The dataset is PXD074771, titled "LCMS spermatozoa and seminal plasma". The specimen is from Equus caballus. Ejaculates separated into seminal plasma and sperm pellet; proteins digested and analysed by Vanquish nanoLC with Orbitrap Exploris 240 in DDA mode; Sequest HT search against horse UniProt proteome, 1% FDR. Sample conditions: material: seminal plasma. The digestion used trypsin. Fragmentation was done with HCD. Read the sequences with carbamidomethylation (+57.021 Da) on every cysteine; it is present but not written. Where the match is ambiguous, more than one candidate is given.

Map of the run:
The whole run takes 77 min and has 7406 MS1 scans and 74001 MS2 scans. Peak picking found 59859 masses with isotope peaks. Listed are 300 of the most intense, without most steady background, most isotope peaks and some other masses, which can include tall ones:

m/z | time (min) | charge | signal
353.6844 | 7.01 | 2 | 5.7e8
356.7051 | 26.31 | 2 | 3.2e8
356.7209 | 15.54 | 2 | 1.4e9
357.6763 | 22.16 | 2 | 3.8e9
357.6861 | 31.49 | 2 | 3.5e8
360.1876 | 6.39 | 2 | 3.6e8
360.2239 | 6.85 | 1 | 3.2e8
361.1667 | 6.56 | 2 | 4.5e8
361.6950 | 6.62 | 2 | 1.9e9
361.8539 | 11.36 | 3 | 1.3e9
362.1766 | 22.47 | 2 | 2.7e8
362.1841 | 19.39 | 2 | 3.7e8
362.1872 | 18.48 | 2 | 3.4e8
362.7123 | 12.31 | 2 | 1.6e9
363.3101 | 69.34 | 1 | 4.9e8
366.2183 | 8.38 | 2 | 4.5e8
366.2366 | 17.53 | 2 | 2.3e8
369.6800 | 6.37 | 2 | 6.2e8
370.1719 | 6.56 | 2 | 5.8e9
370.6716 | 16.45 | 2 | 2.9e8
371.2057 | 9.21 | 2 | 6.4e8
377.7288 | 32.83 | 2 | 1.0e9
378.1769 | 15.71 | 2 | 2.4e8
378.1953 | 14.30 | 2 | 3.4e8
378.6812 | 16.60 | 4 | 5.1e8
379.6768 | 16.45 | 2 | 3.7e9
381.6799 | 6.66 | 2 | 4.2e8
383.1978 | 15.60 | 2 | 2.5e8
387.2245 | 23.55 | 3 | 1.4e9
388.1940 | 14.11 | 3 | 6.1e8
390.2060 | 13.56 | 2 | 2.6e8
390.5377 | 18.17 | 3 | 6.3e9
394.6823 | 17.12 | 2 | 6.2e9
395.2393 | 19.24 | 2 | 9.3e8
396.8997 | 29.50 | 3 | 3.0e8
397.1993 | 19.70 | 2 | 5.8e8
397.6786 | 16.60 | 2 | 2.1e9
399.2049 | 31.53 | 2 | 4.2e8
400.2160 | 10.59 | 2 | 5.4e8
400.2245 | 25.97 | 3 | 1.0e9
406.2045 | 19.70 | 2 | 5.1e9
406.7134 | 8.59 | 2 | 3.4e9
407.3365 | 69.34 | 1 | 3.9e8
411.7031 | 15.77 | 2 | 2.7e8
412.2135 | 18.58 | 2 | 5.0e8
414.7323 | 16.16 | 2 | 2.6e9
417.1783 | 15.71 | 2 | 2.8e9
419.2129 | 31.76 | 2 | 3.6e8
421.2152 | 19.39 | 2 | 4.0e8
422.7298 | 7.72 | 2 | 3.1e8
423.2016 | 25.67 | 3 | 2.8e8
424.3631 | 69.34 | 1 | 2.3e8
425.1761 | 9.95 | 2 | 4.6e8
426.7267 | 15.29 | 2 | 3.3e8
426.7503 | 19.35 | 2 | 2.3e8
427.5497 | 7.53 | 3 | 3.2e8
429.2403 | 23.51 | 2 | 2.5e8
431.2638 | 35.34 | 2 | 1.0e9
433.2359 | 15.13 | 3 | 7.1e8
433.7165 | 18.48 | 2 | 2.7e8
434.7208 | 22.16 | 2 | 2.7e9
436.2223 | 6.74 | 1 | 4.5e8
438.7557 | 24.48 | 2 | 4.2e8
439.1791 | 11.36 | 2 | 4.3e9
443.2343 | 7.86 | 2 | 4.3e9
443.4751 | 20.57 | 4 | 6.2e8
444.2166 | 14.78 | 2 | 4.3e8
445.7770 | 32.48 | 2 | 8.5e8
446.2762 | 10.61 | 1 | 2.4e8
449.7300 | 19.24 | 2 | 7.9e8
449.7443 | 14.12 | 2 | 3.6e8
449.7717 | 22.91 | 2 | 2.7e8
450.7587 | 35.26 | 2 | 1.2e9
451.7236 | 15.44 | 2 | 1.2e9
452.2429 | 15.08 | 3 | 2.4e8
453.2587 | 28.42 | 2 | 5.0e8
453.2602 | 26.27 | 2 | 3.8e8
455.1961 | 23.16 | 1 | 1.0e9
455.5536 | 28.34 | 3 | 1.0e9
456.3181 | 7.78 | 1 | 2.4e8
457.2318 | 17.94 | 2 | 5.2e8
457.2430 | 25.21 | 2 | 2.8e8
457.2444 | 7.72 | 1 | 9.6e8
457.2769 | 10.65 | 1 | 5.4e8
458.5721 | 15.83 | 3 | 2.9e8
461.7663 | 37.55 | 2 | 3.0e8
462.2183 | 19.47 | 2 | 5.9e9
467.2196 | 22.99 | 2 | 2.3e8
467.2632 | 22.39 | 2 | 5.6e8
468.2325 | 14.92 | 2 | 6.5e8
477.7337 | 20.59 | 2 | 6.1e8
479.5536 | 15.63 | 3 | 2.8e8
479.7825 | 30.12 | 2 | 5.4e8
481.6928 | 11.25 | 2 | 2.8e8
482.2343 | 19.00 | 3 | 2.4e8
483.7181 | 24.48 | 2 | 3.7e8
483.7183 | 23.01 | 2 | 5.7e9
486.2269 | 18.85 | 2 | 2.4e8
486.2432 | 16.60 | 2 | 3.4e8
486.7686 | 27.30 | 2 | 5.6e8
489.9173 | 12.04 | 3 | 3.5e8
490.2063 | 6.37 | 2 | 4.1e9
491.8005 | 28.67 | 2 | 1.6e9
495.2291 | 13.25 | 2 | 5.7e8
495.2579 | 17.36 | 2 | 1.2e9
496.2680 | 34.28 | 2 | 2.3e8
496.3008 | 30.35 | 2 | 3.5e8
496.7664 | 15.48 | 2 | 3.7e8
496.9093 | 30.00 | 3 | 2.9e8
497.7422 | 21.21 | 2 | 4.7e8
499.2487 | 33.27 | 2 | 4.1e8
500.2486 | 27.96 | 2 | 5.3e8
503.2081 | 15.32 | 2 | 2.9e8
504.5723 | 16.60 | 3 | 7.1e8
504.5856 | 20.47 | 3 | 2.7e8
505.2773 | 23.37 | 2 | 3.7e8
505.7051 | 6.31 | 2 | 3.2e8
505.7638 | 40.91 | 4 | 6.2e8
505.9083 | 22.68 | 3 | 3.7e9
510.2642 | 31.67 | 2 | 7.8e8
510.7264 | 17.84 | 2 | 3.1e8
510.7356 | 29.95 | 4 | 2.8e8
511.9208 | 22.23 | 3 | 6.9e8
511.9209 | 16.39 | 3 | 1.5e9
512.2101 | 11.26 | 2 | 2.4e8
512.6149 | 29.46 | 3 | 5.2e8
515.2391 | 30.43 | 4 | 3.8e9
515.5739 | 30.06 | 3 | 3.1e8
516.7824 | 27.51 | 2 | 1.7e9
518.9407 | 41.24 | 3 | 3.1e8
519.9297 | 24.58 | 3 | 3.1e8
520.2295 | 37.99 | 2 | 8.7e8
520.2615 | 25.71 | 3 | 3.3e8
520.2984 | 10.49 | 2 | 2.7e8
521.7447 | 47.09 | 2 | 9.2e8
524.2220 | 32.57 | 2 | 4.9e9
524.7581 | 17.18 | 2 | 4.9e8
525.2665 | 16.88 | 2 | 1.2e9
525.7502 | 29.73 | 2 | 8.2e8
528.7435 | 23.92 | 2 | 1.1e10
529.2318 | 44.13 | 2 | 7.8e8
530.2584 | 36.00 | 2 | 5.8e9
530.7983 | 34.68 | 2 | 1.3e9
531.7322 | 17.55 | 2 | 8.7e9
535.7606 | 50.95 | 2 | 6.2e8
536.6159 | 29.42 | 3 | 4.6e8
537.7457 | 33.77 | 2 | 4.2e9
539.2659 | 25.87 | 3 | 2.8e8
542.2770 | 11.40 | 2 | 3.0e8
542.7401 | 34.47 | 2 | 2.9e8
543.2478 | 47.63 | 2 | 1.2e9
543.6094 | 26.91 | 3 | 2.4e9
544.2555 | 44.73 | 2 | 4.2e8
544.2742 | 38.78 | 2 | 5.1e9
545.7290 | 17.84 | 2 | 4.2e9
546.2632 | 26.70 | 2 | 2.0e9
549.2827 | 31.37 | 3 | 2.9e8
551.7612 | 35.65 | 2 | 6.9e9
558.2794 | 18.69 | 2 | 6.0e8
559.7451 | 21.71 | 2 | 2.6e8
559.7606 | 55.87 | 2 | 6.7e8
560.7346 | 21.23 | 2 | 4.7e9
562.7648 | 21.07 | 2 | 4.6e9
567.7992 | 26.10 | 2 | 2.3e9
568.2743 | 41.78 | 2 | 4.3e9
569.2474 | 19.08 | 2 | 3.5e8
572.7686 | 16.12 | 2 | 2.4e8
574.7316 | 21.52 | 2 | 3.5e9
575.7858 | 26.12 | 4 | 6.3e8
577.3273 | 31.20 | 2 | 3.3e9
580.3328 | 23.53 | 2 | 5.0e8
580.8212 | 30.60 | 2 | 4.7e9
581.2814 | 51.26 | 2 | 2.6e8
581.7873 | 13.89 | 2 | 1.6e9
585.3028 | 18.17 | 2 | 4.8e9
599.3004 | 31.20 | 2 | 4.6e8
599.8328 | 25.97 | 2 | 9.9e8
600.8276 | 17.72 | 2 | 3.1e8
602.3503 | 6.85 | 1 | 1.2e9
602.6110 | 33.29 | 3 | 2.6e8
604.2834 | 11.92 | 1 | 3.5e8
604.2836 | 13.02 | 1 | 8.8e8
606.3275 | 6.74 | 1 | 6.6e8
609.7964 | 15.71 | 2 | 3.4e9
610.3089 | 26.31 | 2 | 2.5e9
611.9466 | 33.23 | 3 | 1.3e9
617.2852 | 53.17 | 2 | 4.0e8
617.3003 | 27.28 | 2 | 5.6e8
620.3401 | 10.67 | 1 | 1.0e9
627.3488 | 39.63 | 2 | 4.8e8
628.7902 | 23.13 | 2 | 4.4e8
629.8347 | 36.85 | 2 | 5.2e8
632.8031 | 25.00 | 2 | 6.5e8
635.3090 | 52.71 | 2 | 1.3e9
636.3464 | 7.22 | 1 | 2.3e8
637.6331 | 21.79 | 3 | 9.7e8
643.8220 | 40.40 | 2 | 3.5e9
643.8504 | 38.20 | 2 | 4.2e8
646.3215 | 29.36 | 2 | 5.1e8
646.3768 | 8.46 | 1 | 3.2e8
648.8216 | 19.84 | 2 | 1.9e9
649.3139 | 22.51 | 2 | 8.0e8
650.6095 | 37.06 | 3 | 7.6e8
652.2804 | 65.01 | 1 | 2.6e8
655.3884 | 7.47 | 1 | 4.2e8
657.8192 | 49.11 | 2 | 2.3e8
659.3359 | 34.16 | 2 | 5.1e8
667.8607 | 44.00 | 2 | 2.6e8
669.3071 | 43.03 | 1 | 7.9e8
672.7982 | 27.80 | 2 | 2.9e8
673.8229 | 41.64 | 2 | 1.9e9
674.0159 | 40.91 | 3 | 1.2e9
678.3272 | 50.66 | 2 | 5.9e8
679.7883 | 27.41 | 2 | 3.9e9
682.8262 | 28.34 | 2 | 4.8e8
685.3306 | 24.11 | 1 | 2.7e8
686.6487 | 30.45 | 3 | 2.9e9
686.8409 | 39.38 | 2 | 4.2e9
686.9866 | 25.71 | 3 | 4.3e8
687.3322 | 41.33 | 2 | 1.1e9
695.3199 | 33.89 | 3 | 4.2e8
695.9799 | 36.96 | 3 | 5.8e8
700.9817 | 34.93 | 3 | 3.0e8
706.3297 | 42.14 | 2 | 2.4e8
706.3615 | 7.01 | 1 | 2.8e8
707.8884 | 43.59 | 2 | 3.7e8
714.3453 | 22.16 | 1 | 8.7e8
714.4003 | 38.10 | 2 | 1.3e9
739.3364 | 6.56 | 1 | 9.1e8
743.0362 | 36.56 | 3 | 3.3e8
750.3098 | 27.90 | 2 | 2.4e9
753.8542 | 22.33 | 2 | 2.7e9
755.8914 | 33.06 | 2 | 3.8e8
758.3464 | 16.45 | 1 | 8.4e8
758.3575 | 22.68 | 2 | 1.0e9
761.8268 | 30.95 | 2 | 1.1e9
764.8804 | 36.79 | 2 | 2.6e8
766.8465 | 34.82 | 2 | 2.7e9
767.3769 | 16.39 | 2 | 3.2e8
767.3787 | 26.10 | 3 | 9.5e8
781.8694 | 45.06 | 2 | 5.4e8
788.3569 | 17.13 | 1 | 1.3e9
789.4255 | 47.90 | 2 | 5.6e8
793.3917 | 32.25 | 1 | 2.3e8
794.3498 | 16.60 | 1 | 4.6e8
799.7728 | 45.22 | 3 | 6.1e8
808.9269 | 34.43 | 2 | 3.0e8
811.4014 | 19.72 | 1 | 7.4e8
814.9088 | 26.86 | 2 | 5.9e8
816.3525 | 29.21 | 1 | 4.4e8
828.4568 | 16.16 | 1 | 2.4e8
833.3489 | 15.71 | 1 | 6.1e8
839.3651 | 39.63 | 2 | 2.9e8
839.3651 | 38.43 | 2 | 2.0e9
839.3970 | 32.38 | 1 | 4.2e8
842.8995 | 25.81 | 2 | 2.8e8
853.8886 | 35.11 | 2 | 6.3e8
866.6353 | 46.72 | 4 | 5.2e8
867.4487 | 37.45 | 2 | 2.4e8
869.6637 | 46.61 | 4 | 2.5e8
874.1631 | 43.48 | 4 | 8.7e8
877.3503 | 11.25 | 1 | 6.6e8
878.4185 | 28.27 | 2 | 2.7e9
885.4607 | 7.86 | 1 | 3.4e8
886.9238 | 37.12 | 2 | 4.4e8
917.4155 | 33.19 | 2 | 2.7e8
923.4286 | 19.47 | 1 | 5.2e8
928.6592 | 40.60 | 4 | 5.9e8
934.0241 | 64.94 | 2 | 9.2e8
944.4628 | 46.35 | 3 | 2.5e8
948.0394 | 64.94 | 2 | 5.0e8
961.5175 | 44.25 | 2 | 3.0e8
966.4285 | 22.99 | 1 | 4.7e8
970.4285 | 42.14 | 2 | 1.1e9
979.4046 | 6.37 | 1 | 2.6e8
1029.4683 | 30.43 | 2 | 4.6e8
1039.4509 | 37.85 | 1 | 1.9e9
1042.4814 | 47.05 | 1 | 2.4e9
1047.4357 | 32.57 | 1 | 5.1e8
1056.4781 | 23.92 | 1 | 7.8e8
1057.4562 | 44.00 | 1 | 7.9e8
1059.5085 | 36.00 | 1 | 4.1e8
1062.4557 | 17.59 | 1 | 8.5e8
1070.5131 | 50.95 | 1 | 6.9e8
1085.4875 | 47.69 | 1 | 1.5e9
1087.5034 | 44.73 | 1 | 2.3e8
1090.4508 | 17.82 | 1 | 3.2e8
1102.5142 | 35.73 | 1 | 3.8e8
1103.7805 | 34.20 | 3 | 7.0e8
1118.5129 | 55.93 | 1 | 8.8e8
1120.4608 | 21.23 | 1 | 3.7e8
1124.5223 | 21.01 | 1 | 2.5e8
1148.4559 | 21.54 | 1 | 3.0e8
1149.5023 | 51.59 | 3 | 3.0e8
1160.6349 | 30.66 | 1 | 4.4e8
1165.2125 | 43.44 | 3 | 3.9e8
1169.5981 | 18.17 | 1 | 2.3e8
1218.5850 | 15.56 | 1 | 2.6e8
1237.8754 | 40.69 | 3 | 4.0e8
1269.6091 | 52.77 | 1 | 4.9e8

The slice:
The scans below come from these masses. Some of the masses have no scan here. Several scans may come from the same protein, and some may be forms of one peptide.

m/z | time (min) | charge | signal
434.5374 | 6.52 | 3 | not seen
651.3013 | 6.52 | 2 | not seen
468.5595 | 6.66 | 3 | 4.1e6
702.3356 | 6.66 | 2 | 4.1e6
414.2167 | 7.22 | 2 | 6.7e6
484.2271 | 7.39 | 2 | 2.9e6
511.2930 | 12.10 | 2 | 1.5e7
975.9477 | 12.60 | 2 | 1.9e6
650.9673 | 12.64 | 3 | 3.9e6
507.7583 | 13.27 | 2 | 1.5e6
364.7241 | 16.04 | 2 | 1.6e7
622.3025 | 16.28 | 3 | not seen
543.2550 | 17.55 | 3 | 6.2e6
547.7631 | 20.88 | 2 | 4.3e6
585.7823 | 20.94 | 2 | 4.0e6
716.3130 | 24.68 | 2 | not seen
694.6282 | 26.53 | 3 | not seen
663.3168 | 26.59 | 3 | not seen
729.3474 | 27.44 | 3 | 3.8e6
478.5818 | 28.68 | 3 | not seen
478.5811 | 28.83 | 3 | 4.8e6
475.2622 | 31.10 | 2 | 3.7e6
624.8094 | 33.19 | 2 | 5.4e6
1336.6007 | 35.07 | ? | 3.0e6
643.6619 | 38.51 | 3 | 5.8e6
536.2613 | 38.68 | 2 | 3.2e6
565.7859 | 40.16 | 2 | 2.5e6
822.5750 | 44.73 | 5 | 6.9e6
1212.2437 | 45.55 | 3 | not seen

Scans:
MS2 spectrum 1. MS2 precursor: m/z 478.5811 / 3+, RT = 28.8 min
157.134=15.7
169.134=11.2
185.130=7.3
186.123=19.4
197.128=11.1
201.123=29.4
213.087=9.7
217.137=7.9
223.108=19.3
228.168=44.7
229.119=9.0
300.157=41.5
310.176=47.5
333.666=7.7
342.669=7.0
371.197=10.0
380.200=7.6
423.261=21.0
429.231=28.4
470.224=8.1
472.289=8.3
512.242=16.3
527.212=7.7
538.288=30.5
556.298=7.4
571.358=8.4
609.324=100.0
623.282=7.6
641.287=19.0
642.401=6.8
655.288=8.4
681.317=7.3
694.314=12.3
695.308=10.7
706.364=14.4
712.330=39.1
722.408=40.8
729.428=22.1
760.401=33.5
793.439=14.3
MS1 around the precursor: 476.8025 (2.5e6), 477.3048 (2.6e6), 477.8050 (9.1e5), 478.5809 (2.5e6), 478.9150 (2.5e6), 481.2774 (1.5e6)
Matches:
  GKNPDEALADIYK (0.99)
Fragment assignments:
- int AL-CO, 157.134
- int AL, 185.130
- b_2, 186.123
- int DI-CO, 201.123
- int PD, 213.087
- int DI, 229.119
- int LAD, 300.157
- y_2, 310.176
- y_3, 423.261
- b_5, 512.242
- y_4, 538.288
- y_5, 609.324
- b_6-H2O, 623.282
- b_6, 641.287
- b_7-H2O, 694.314
- b_7-NH3, 695.308
- b_7, 712.330
- y_6, 722.408
- y_7, 793.439

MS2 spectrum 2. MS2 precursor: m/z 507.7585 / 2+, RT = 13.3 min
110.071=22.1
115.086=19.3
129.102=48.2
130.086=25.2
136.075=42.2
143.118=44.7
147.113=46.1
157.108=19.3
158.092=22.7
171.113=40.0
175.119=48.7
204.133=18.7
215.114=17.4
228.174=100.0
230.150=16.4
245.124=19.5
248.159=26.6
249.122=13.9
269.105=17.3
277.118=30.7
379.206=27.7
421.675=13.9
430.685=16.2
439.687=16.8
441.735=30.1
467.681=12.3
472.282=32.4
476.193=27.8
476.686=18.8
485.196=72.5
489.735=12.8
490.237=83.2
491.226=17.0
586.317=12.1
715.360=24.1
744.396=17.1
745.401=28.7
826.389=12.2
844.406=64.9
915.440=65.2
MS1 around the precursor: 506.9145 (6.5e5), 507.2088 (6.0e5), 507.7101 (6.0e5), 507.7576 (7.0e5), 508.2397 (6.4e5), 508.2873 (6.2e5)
Matches:
  VAEENPEVK (0.99)
Fragment assignments:
- y_1-H2O, 129.102
- y_1-NH3, 130.086
- a_2, 143.118
- y_1, 147.113
- b_2, 171.113
- y_4, 472.282
- y_5, 586.317
- y_6, 715.360
- y_7-H2O, 826.389
- y_7, 844.406
- y_8, 915.440

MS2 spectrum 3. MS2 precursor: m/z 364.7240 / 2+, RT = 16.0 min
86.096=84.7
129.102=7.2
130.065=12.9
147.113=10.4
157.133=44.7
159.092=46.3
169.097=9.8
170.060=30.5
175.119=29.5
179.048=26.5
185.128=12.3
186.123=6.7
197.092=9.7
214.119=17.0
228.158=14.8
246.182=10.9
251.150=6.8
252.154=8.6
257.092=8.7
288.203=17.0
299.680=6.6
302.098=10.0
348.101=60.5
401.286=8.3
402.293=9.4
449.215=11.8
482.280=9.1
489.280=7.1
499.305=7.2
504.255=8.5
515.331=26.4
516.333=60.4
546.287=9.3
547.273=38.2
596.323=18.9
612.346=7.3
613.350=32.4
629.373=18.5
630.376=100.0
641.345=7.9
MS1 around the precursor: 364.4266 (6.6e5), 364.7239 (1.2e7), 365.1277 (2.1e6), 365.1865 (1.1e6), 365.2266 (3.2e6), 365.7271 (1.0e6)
Matches:
  GGVINLR (0.35)
  AAANIIR (0.20)
  anything else (0.45)
More than one peptide fits the precursor and some of the fragments.
Fragment assignments (first sequence):
- imm. L/I, 86.096
- y_1, 175.119
- a_3, 186.123
- b_3, 214.119
- y_2, 288.203
- y_4, 515.331

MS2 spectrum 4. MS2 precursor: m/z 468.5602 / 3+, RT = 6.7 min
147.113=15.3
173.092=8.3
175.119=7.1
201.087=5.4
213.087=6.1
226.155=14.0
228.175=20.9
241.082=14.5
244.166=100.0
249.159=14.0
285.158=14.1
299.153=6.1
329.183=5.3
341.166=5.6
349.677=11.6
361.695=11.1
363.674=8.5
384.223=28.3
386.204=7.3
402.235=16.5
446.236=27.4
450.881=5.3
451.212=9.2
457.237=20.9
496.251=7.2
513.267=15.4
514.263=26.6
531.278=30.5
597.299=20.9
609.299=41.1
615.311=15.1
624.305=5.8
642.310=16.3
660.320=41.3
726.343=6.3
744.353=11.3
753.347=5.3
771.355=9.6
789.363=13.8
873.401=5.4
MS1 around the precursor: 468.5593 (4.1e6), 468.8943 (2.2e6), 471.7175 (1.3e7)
Matches:
  KAEGAGTEEEGTPK (0.99)
Fragment assignments:
- y_1, 147.113
- int AE-CO, 173.092
- int AE, 201.087
- y_2-H2O, 226.155
- y_2, 244.166
- b_7-H2O++, 299.153
- b_3, 329.183
- b_8-H2O++, 363.674
- y_4-H2O, 384.223
- b_4, 386.204
- y_4, 402.235
- b_5, 457.237
- b_6-H2O, 496.251
- y_5-H2O, 513.267
- b_6, 514.263
- y_5, 531.278
- b_7-H2O, 597.299
- b_7, 615.311
- y_6-H2O, 642.310
- y_6, 660.320
- b_8-H2O, 726.343
- b_8, 744.353
- y_7-H2O, 771.355
- y_7, 789.363
- b_9, 873.401

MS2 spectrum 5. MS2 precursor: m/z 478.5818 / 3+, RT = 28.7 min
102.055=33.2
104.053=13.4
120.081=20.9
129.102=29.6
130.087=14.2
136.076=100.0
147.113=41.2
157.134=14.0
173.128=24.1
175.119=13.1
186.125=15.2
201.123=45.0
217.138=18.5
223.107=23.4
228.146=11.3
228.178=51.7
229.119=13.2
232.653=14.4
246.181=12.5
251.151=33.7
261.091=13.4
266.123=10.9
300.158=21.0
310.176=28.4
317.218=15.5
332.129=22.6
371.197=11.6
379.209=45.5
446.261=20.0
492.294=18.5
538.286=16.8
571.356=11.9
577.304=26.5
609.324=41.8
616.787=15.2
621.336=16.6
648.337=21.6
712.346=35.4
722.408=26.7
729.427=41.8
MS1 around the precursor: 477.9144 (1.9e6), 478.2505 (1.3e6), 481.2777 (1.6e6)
The same precursor as scan 1 and at about the same time. The peaks in common include scan 1's b_2, y_2, y_4, y_5 and y_6.
Matches:
  GKNPDEALADIYK (0.99)
Fragment assignments:
- imm. E, 102.055
- y_1-H2O, 129.102
- y_1-NH3, 130.087
- imm. Y, 136.076
- y_1, 147.113
- b_2, 186.125
- int LAD, 300.158
- y_2, 310.176
- b_4-H2O, 379.209
- y_4, 538.286
- y_5, 609.324
- y_6, 722.408
Another precursor seems to contribute: IHQIEYAMEAVK, charge 3, m/z 477.91; its peaks: y_2 246.181, b_2 251.151, y_3 317.218, y_4 446.261, b_4 492.294, y_5 577.304, b_5 621.336, y_6 648.337

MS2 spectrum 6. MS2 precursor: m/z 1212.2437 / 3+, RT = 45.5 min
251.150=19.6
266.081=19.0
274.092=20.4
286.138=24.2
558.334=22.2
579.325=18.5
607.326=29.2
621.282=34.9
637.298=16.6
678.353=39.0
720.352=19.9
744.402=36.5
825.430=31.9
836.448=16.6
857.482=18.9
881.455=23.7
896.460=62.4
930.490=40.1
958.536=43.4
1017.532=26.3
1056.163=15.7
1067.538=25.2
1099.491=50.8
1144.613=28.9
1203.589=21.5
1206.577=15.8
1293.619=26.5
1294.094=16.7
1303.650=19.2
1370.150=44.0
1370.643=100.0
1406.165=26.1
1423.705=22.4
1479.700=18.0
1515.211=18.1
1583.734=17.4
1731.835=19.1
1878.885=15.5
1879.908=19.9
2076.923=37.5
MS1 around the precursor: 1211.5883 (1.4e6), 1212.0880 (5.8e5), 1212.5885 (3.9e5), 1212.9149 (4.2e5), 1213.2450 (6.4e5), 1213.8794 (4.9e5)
Matches:
  DGLLAHAFAPGPGVGGDSHFDDDELWTLGEGQVVR (0.90)
Fragment assignments:
- b_3, 286.138
- y_5, 558.334
- a_6, 579.325
- b_6, 607.326
- b_7, 678.353
- y_7, 744.402
- b_8, 825.430
- y_8, 857.482
- b_9, 896.460
- y_9, 958.536
- y_10, 1144.613
- parent-NH3+++, 1206.577
- y_26++, 1370.150
- y_26++ isotope, 1370.643
- y_15, 1731.835
- y_16, 1878.885

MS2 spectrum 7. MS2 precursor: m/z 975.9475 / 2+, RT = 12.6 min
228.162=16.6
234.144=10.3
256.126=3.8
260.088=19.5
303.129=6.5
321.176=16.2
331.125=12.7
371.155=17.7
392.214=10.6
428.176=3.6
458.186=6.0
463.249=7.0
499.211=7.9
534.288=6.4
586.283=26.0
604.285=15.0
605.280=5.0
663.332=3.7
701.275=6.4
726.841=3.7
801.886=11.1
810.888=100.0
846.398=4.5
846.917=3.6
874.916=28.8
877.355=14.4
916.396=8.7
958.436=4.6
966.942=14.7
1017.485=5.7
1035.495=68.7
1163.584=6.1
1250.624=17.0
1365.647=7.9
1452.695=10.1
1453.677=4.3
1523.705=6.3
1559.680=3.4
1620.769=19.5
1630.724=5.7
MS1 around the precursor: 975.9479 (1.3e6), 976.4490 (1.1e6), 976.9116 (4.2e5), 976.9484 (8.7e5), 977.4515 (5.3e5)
Matches:
  SDGAPASDSKPSSTEAAASSK (0.99)
Fragment assignments:
- y_2, 234.144
- int PAS, 256.126
- b_3, 260.088
- a_4, 303.129
- y_3, 321.176
- b_4, 331.125
- int PASD, 371.155
- y_4, 392.214
- b_5, 428.176
- int PASDS, 458.186
- y_5, 463.249
- b_6, 499.211
- y_6, 534.288
- int PASDSK, 586.283
- y_7, 663.332
- b_8, 701.275
- y_15++, 726.841
- y_17-H2O++, 801.886
- y_17++, 810.888
- y_18++, 846.398
- y_19++, 874.916
- b_10, 916.396
- parent-H2O++, 966.942
- y_11-H2O, 1017.485
- y_11, 1035.495
- y_12, 1163.584
- y_13, 1250.624
- y_14, 1365.647
- y_15, 1452.695
- y_16, 1523.705
- b_17, 1559.680
- y_17, 1620.769
- b_18, 1630.724

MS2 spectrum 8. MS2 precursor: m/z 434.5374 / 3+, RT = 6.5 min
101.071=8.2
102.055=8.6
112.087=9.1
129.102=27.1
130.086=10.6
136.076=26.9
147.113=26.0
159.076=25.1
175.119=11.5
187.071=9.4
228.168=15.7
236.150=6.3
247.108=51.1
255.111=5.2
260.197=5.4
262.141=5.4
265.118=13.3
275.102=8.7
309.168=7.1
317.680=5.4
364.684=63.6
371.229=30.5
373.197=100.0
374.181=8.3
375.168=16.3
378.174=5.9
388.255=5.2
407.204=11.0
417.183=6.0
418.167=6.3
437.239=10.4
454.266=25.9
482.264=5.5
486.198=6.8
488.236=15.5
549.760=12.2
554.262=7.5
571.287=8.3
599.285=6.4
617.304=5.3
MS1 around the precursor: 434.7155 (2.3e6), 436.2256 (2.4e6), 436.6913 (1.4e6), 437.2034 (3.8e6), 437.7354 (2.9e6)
Matches:
  DAQDAANKPEDK (0.90)
Fragment assignments:
- imm. Q, 101.071
- imm. E, 102.055
- y_1-H2O, 129.102
- y_1-NH3, 130.086
- y_1, 147.113
- a_2, 159.076
- b_2, 187.071
- y_2, 262.141
- y_4, 488.236
- y_10-NH3++, 549.760

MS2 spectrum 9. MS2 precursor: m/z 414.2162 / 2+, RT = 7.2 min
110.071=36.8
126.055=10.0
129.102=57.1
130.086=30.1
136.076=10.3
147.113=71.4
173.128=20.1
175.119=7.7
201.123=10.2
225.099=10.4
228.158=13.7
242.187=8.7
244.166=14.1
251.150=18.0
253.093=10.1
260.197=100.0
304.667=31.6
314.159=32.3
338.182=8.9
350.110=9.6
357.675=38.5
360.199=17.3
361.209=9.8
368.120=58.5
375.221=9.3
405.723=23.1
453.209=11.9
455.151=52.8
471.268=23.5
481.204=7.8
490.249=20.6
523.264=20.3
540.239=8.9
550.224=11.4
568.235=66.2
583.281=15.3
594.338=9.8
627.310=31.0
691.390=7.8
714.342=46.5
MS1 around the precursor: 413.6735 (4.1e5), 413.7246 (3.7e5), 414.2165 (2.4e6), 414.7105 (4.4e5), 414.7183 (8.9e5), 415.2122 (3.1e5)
Matches:
  LSHDDIK (0.99)
Fragment assignments:
- imm. H, 110.071
- y_1-H2O, 129.102
- y_1-NH3, 130.086
- y_1, 147.113
- a_2, 173.128
- b_2, 201.123
- int SH, 225.099
- y_2-H2O, 242.187
- int HD, 253.093
- y_2, 260.197
- y_5++, 314.159
- b_3, 338.182
- y_6++, 357.675
- int HDD, 368.120
- y_3, 375.221
- b_4, 453.209
- int SHDD, 455.151
- int HDDI, 481.204
- y_4, 490.249
- a_5, 540.239
- b_5-H2O, 550.224
- b_5, 568.235
- y_5, 627.310
- y_6, 714.342

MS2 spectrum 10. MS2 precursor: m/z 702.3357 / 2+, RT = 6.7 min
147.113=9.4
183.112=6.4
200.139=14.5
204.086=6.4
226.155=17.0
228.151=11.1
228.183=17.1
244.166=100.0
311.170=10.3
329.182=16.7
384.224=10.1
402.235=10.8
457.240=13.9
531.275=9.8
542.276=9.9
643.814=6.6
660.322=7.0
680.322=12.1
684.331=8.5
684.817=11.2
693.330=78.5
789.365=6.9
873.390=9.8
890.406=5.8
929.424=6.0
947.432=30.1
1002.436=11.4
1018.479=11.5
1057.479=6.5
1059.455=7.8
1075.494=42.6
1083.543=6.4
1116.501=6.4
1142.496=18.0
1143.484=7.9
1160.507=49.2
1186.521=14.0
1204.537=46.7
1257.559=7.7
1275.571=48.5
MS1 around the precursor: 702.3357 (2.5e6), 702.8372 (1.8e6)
The same neutral mass as scan 4, at another charge and at about the same time. Shared peaks include scan 4's b_5, b_9, y_1, y_2, y_4, y_5, y_6 and y_7.
Matches:
  KAEGAGTEEEGTPK (0.99)
Fragment assignments:
- y_1, 147.113
- b_2-NH3, 183.112
- b_2, 200.139
- y_2-H2O, 226.155
- y_2, 244.166
- b_3-H2O, 311.170
- b_3, 329.182
- y_4-H2O, 384.224
- y_4, 402.235
- b_5, 457.240
- y_5, 531.275
- y_6, 660.322
- parent-H2O++, 693.330
- y_7, 789.365
- b_9, 873.390
- y_8, 890.406
- y_9-H2O, 929.424
- y_9, 947.432
- b_10, 1002.436
- y_10, 1018.479
- y_11-H2O, 1057.479
- b_11, 1059.455
- y_11, 1075.494
- b_12-H2O, 1142.496
- b_12-NH3, 1143.484
- b_12, 1160.507
- y_12-H2O, 1186.521
- y_12, 1204.537
- b_13, 1257.559
- y_13, 1275.571

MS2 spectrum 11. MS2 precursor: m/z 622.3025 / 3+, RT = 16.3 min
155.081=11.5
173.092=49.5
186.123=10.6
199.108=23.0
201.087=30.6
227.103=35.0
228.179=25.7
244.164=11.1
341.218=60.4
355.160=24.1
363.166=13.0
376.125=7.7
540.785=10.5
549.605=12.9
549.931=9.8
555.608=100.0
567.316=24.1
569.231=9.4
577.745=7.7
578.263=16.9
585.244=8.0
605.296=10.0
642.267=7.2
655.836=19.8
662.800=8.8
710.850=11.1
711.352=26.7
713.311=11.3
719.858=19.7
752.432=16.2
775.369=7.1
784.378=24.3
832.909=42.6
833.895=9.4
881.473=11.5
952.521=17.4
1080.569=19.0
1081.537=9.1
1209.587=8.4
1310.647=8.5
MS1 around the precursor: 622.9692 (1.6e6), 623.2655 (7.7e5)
Matches:
  AEPEQTEGAAEGKPEPPK (0.99)
Fragment assignments:
- a_2, 173.092
- int GK, 186.123
- int EP-CO, 199.108
- b_2, 201.087
- int EP, 227.103
- y_2, 244.164
- y_3, 341.218
- int PEQ, 355.160
- y_11++, 540.785
- y_16+++, 555.608
- y_5, 567.316
- y_13++, 655.836
- y_14-H2O++, 710.850
- y_14-NH3++, 711.352
- y_14++, 719.858
- y_7, 752.432
- y_15-H2O++, 775.369
- y_15++, 784.378
- y_16++, 832.909
- y_8, 881.473
- y_9, 952.521
- y_11, 1080.569
- y_12, 1209.587
- y_13, 1310.647

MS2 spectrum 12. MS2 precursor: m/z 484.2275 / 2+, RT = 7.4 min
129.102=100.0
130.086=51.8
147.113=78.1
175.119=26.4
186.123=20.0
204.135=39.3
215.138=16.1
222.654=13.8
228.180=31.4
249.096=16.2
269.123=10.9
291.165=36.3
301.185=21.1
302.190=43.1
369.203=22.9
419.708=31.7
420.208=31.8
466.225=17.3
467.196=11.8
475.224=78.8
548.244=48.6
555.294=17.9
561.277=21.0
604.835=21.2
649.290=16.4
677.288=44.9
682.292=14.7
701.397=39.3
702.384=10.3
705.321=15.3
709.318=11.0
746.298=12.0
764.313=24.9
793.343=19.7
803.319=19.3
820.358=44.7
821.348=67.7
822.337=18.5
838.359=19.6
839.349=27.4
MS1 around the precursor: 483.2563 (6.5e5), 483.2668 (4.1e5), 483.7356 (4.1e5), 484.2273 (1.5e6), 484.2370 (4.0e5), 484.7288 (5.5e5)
Matches:
  ERFDESGK (0.99)
Fragment assignments:
- y_1-H2O, 129.102
- y_1-NH3, 130.086
- y_1, 147.113
- y_2-H2O, 186.123
- y_2, 204.135
- b_2-NH3, 269.123
- y_3, 291.165
- y_7++, 419.708
- y_4, 420.208
- parent-H2O++, 475.224
- b_4, 548.244
- a_5, 649.290
- b_5, 677.288
- y_6, 682.292
- b_6-H2O, 746.298
- b_6, 764.313
- a_7, 793.343
- b_7-H2O, 803.319
- b_7, 821.348

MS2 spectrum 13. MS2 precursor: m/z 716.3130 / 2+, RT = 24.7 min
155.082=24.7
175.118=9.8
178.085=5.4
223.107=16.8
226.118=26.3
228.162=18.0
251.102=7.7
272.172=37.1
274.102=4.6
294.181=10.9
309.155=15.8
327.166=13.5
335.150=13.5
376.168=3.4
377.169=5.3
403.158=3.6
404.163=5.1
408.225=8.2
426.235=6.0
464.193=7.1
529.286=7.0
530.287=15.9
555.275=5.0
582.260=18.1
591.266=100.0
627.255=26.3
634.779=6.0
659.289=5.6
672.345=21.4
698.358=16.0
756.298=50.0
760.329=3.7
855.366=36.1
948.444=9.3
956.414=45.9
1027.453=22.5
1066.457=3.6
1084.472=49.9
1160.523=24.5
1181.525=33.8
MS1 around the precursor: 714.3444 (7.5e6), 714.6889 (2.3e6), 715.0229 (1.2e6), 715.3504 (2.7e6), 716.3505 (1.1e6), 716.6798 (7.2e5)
Matches:
  YSPGATVEYECR (0.99)
Fragment assignments:
- int PG, 155.082
- y_1, 175.118
- a_2, 223.107
- int PGA, 226.118
- b_2, 251.102
- int PGAT, 327.166
- y_2, 335.150
- int PGATV, 426.235
- y_3, 464.193
- int PGATVE, 555.275
- y_10-H2O++, 582.260
- y_10++, 591.266
- y_4, 627.255
- y_11++, 634.779
- y_5, 756.298
- y_6, 855.366
- y_7, 956.414
- y_8, 1027.453
- y_9-H2O, 1066.457
- y_9, 1084.472
- y_10, 1181.525

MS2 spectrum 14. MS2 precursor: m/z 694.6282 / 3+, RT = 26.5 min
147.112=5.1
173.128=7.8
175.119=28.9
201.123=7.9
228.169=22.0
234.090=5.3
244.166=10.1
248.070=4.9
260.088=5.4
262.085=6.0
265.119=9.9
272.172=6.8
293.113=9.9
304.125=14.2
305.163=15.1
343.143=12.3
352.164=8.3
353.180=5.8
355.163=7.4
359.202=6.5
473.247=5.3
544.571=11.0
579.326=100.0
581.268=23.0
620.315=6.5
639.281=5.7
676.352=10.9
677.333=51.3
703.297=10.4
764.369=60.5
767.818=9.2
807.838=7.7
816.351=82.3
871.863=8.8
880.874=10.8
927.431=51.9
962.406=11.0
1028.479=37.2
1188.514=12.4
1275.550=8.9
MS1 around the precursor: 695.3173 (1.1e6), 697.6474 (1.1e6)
Matches:
  GTYEPEEDWEEQREER (0.90)
Fragment assignments:
- y_1, 175.119
- y_8++, 581.268
- y_10++, 703.297
- y_11++, 767.818
- y_12-NH3++, 807.838
- y_12++, 816.351
- y_13-H2O++, 871.863
- y_13++, 880.874
- y_14++, 962.406

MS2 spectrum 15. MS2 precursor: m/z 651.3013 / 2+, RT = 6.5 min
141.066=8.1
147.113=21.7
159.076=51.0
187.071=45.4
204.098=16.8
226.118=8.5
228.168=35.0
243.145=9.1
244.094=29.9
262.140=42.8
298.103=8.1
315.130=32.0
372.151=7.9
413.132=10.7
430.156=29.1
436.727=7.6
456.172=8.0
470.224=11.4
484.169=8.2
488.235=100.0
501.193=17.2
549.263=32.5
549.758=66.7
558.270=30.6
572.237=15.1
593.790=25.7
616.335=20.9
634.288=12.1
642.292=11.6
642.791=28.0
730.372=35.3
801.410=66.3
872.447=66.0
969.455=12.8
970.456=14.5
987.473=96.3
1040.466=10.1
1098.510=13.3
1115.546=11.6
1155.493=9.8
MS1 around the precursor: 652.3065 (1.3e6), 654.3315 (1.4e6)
The same neutral mass as scan 8, in a different charge state and at about the same time. Recurring here: scan 8's b_2, y_1, y_2 and y_4.
Matches:
  DAQDAANKPEDK (0.99)
Fragment assignments:
- y_1, 147.113
- a_2, 159.076
- b_2, 187.071
- int NK, 243.145
- int QD, 244.094
- y_2, 262.140
- b_3-NH3, 298.103
- b_3, 315.130
- int DAAN, 372.151
- b_4-NH3, 413.132
- b_4, 430.156
- y_8++, 436.727
- y_4-H2O, 470.224
- b_5-NH3, 484.169
- y_4, 488.235
- b_5, 501.193
- y_10-H2O++, 549.263
- y_10-NH3++, 549.758
- y_10++, 558.270
- b_6, 572.237
- y_11++, 593.790
- y_5, 616.335
- parent-H2O++, 642.292
- parent-NH3++, 642.791
- y_6, 730.372
- y_7, 801.410
- y_8, 872.447
- y_9-H2O, 969.455
- y_9-NH3, 970.456
- y_9, 987.473
- b_10, 1040.466
- y_10-NH3, 1098.510
- b_11, 1155.493

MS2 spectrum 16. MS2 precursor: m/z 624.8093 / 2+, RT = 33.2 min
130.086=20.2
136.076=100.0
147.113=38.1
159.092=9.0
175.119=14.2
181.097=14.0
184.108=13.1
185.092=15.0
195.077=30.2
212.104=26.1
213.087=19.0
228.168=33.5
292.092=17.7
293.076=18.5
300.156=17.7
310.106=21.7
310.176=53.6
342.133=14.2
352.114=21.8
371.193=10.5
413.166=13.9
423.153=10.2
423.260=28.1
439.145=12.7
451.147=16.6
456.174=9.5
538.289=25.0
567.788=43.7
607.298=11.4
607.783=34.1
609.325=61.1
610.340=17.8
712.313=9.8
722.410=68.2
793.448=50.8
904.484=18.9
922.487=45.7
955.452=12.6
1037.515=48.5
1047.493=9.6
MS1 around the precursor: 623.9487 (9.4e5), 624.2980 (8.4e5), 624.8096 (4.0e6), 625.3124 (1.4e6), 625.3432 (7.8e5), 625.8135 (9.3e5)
Compared with scan 1, the neutral mass is about 185.12 Da lighter. Shared peaks include that scan's y_2, y_3, y_4, y_5, y_6 and y_7. Moved by the same mass: that scan's b_6 to 456.174 (b_4 here).
Matches:
  NPDEALADIYK (0.99)
Fragment assignments:
- y_1-NH3, 130.086
- imm. Y, 136.076
- y_1, 147.113
- a_2, 184.108
- int PD-CO, 185.092
- b_2-NH3, 195.077
- b_2, 212.104
- int PD, 213.087
- int LAD, 300.156
- b_3-NH3, 310.106
- y_2, 310.176
- int PDE, 342.133
- int ALAD, 371.193
- int PDEA, 413.166
- y_3, 423.260
- b_4-NH3, 439.145
- b_4, 456.174
- y_4, 538.289
- y_10++, 567.788
- y_5, 609.325
- y_6, 722.410
- y_7, 793.448
- y_8-H2O, 904.484
- y_8, 922.487
- y_9, 1037.515

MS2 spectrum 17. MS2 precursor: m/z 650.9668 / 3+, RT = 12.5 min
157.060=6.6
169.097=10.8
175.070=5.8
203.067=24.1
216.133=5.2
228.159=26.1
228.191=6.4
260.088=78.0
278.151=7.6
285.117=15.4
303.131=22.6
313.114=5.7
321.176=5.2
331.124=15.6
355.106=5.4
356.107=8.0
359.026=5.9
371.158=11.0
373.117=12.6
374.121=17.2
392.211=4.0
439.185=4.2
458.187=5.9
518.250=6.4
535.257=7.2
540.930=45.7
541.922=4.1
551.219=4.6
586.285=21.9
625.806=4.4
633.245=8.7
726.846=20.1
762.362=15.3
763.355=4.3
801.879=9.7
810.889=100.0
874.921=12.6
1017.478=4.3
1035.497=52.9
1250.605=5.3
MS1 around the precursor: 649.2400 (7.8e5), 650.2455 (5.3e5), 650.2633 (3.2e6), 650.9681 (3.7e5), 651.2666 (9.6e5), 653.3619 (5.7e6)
The same neutral mass as scan 7, in a different charge state and at about the same time. Recurring here: scan 7's b_4, y_3, y_4, y_11, y_13, y_15++, y_17++ and y_19++.
Matches:
  SDGAPASDSKPSSTEAAASSK (0.90)
Fragment assignments:
- int AP, 169.097
- a_2, 175.070
- b_2, 203.067
- y_2-H2O, 216.133
- b_3, 260.088
- a_4, 303.131
- b_4-H2O, 313.114
- y_3, 321.176
- b_4, 331.124
- int PASD, 371.158
- y_4, 392.211
- int PASDS, 458.187
- y_11++, 518.250
- int PASDSK, 586.285
- y_13++, 625.806
- y_15++, 726.846
- y_16++, 762.362
- y_17-H2O++, 801.879
- y_17++, 810.889
- y_19++, 874.921
- y_11-H2O, 1017.478
- y_11, 1035.497
- y_13, 1250.605

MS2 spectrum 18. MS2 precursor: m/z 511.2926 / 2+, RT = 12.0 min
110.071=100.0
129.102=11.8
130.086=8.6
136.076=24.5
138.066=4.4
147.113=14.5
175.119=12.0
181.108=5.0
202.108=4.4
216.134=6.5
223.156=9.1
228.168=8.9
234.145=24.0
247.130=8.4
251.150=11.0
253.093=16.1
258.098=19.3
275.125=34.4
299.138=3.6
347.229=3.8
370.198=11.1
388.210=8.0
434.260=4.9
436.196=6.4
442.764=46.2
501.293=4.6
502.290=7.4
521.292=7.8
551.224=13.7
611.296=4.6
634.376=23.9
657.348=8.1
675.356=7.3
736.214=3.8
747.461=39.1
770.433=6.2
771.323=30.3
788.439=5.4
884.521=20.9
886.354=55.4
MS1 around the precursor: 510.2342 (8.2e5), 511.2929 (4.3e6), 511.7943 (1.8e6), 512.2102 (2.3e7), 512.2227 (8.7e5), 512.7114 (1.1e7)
Matches:
  HHILSSLSK (0.99)
Fragment assignments:
- imm. H, 110.071
- y_1-H2O, 129.102
- y_1-NH3, 130.086
- y_1, 147.113
- y_2-H2O, 216.134
- y_2, 234.145
- a_2, 247.130
- b_4++, 251.150
- b_2, 275.125
- y_3, 347.229
- b_3-H2O, 370.198
- b_3, 388.210
- y_4, 434.260
- y_8++, 442.764
- b_4, 501.293
- parent-H2O++, 502.290
- y_5, 521.292
- y_6, 634.376
- b_6-H2O, 657.348
- b_6, 675.356
- y_7, 747.461
- b_7-H2O, 770.433
- b_7, 788.439
- y_8, 884.521
Another precursor seems to contribute: HDCCYIR, charge 2, m/z 512.21; its peaks: y_1 175.119, b_2 253.093, y_4 611.296, b_5 736.214, y_5 771.323, y_6 886.354

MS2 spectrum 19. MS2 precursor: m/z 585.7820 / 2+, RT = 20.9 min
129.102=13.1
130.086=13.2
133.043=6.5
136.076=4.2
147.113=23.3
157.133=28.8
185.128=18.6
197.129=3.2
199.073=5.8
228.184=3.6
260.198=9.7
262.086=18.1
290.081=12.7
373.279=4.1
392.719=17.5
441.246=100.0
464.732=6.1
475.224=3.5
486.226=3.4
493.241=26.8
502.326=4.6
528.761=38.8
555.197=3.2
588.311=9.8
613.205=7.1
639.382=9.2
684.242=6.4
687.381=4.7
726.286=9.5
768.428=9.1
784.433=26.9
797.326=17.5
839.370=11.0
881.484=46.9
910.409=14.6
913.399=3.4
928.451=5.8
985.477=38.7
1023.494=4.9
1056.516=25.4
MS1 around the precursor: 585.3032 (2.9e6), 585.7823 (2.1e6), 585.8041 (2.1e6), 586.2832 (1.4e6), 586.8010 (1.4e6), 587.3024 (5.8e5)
Matches:
  CEPPVLENGR (0.99)
Fragment assignments:
- a_1, 133.043
- a_2, 262.086
- b_2, 290.081
- y_7++, 392.719
- y_8++, 441.246
- y_4, 475.224
- y_5, 588.311
- y_6, 687.381
- y_7, 784.433
- y_8, 881.484
Another precursor seems to contribute: IAGCEHELLK, charge 2, m/z 585.30; its peaks: y_1 147.113, b_2 185.128, y_2 260.198, y_3 373.279, y_4 502.326, y_5 639.382, y_6 768.428, b_7 797.326, b_8 910.409, y_7 928.451, y_8 985.477, b_9 1023.494, y_9 1056.516

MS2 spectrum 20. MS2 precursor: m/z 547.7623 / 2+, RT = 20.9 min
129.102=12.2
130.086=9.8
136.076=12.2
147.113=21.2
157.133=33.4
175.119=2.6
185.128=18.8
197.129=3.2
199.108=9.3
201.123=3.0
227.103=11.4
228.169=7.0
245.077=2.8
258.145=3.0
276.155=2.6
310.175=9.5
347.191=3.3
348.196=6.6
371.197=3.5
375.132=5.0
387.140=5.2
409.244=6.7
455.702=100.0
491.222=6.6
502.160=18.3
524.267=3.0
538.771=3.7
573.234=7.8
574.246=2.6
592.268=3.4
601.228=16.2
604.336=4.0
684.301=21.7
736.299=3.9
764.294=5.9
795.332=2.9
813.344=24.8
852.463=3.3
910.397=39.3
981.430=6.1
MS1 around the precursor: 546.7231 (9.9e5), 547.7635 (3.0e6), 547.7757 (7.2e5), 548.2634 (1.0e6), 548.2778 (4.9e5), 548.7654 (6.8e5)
Matches:
  IAPECDVYK (0.99)
Fragment assignments:
- y_1-H2O, 129.102
- y_1-NH3, 130.086
- imm. Y, 136.076
- y_1, 147.113
- a_2, 157.133
- b_2, 185.128
- int PE-CO, 199.108
- int PE, 227.103
- y_2, 310.175
- int CDV, 375.132
- y_3, 409.244
- y_7++, 455.702
- y_8++, 491.222
- int PECD, 502.160
- y_4, 524.267
- int PECDV, 601.228
- y_5, 684.301
- int PECDVY, 764.294
- y_6-H2O, 795.332
- y_6, 813.344
- y_7, 910.397
- y_8, 981.430

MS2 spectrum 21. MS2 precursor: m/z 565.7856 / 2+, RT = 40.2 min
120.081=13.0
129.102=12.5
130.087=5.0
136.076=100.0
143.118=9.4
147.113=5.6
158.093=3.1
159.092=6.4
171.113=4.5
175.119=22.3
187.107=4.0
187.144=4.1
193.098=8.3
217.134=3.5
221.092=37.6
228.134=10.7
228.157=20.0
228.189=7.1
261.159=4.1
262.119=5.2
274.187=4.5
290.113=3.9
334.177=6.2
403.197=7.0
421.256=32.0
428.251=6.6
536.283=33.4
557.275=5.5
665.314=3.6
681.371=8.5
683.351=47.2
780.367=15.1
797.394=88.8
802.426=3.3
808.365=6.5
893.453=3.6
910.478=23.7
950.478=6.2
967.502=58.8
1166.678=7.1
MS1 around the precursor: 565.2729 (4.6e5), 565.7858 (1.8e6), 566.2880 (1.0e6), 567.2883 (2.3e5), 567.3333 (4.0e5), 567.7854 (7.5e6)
Matches:
  FDGKFDFVR (0.99)
Fragment assignments:
- imm. F, 120.081
- y_1-NH3, 158.093
- y_1, 175.119
- y_2, 274.187
- y_3, 421.256
- y_4, 536.283
- parent-NH3++, 557.275
- y_5, 683.351

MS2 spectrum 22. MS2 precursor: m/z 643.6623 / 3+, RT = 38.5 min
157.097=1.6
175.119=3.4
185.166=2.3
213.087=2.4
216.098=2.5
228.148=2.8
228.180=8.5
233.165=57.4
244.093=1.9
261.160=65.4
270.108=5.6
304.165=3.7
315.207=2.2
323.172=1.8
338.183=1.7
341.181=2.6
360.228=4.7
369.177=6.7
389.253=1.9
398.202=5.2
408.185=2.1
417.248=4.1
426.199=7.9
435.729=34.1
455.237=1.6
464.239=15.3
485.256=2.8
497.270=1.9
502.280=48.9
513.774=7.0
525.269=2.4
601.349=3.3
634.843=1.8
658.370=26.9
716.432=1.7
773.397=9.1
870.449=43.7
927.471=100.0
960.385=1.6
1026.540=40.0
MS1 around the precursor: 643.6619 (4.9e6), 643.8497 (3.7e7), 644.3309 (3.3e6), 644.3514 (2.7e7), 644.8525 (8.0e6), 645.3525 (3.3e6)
Matches:
  NELSHIFEENSQQLLK (0.60)
  anything else (0.40)
Fragment assignments:
- a_2, 216.098
- b_2, 244.093
- y_5++, 315.207
- b_4-H2O, 426.199
- y_6, 716.432
Another precursor seems to contribute: FLVGPDGVPVMR, charge 2, m/z 643.85; its peaks: y_1 175.119, b_2 261.160, b_3 360.228, b_4 417.248, y_4 502.280, y_5 601.349, y_6 658.370, y_7 773.397, y_8 870.449, y_9 927.471, y_10 1026.540

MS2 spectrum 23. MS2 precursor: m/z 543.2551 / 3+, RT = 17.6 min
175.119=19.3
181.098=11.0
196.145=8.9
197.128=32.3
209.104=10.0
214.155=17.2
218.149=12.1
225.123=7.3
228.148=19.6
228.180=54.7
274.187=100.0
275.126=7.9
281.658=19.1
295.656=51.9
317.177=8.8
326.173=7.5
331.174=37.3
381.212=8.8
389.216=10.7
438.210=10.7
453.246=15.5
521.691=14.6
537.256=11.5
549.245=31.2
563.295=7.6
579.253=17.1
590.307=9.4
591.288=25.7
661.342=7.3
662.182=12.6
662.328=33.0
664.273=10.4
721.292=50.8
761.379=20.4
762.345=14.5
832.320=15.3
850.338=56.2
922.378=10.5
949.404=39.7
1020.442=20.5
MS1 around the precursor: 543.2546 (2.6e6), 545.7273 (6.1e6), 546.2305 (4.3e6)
Matches:
  QLTQHAVEGDCDVR (0.99)
Fragment assignments:
- y_1, 175.119
- int HA, 209.104
- a_2, 214.155
- b_2-NH3, 225.123
- y_2, 274.187
- y_4++, 275.126
- b_5-H2O++, 295.656
- b_3-NH3, 326.173
- b_6-H2O++, 331.174
- y_3, 389.216
- int TQHA, 438.210
- b_4-H2O, 453.246
- parent-H2O+++, 537.256
- y_4, 549.245
- y_10++, 579.253
- b_5-H2O, 590.307
- b_5-NH3, 591.288
- b_6-H2O, 661.342
- b_6-NH3, 662.328
- y_5, 664.273
- y_6, 721.292
- y_7-H2O, 832.320
- y_7, 850.338
- y_8, 949.404
- y_9, 1020.442

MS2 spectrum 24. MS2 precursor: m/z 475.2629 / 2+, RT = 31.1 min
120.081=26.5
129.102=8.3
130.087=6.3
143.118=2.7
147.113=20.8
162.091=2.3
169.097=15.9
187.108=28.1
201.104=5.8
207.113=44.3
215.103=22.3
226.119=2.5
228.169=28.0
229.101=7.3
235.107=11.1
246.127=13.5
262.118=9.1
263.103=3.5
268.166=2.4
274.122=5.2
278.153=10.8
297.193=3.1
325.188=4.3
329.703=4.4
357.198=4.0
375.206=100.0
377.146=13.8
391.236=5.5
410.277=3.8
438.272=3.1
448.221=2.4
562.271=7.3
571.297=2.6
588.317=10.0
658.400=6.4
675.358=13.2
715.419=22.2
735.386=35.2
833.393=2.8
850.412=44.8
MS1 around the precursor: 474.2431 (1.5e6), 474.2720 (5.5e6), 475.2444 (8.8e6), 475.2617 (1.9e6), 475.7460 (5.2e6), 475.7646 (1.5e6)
Matches:
  SFGPAVIMK (0.99)
Fragment assignments:
- imm. F, 120.081
- y_1-H2O, 129.102
- y_1-NH3, 130.087
- y_1, 147.113
- a_2, 207.113
- int GPA, 226.119
- b_2, 235.107
- int PAV, 268.166
- b_3-H2O, 274.122
- y_2, 278.153
- int GPAV, 325.188
- y_6++, 329.703
- y_3, 391.236
- y_6, 658.400
- y_7, 715.419
Another precursor seems to contribute: VDFNVPMK, charge 2, m/z 475.24; its peaks: b_2 215.103, y_3 375.206, y_5 588.317, y_6 735.386, y_7 850.412

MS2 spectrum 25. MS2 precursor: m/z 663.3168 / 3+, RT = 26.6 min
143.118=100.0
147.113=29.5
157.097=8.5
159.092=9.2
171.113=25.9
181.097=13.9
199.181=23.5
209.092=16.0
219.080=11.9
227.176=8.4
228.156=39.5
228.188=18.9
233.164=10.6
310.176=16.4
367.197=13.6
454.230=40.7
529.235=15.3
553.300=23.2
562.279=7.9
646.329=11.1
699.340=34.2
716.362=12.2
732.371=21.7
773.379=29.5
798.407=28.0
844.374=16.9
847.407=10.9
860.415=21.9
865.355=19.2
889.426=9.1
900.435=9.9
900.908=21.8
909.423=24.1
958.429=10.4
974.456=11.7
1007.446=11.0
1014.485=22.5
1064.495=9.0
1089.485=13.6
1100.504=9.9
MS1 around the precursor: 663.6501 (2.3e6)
Matches:
  GIAGREDVTDNSGYVSGYK (0.99)
Fragment assignments:
- a_2, 143.118
- y_1, 147.113
- b_2, 171.113
- y_2, 310.176
- y_3, 367.197
- y_4, 454.230
- y_5, 553.300
- b_7, 699.340
- y_6, 716.362
- y_7, 773.379
- b_8, 798.407
- y_8, 860.415
- y_17-NH3++, 900.908
- y_17++, 909.423
- y_9, 974.456
- b_10, 1014.485
- y_10, 1089.485

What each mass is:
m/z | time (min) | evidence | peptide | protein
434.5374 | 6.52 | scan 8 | DAQDAANKPEDK | BASP1
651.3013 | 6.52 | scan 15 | DAQDAANKPEDK | BASP1
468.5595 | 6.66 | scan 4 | KAEGAGTEEEGTPK | BASP1
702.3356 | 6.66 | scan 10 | KAEGAGTEEEGTPK | BASP1
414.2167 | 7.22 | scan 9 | LSHDDIK | MMP2
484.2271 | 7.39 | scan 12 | ERFDESGK | TPPP2
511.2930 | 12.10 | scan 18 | HHILSSLSK | DEFB129
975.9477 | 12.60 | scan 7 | SDGAPASDSKPSSTEAAASSK | BASP1
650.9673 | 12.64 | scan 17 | SDGAPASDSKPSSTEAAASSK | BASP1
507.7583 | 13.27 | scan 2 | VAEENPEVK | B4GALT1
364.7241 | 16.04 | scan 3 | GGVINLR (only a guess) | -
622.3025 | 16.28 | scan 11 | AEPEQTEGAAEGKPEPPK | BASP1
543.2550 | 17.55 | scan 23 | QLTQHAVEGDCDVR | AHSG
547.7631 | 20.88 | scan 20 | IAPECDVYK | Kazal-like domain-containing protein (A0A9L0R0U7)
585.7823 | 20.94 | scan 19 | CEPPVLENGR | Membrane cofactor protein (A0A3Q2HX18)
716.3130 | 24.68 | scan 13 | YSPGATVEYECR | Membrane cofactor protein (A0A3Q2HX18)
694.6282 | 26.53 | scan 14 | GTYEPEEDWEEQREER | AQP5
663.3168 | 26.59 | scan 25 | GIAGREDVTDNSGYVSGYK | TPPP2
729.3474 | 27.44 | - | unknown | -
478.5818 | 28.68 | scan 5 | GKNPDEALADIYK | TPPP2
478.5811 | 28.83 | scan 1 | GKNPDEALADIYK | TPPP2
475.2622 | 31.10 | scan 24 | SFGPAVIMK | AQP5
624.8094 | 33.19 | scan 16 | NPDEALADIYK | TPPP2
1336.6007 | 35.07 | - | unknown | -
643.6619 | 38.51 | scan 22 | NELSHIFEENSQQLLK (uncertain) | DEFB129, if the peptide is right
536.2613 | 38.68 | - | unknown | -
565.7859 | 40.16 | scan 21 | FDGKFDFVR | Kazal-like domain-containing protein (A0A9L0R0U7)
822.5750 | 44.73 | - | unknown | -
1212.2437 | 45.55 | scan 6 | DGLLAHAFAPGPGVGGDSHFDDDELWTLGEGQVVR | MMP2

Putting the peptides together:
- Scans 1, 5, 12, 16 and 25: 4 peptides of Tubulin polymerization promoting protein family member 2 (TPPP2, A0A9L0TT02). These scans cover residues 84-96, 132-139 and 142-160 of its 171 residues.
- Scans 4, 7, 8, 10, 11, 15 and 17: 4 peptides of Brain abundant membrane attached signal protein 1 (BASP1, A0A5F5PF14). These scans cover residues 25-38, 62-73, 89-106 and 170-190 of its 233 residues.
- Scans 6 and 9: 2 peptides of 72 kDa type IV collagenase (MMP2, A0A3Q2H348). These scans cover residues 189-223 and 434-440 of its 659 residues.
- Scans 13 and 19: 2 peptides of Membrane cofactor protein (LOC100057500, A0A3Q2HX18). These scans cover residues 62-73 and 236-245 of its 371 residues.
- Scans 14 and 24: 2 peptides of Aquaporin-5 (AQP5, F6TXT9). These scans cover residues 324-332 and 376-391 of its 400 residues.
- Scans 20 and 21: 2 peptides of Kazal-like domain-containing protein (LOC100630807, A0A9L0R0U7). These scans cover residues 101-109 and 143-151 of its 155 residues.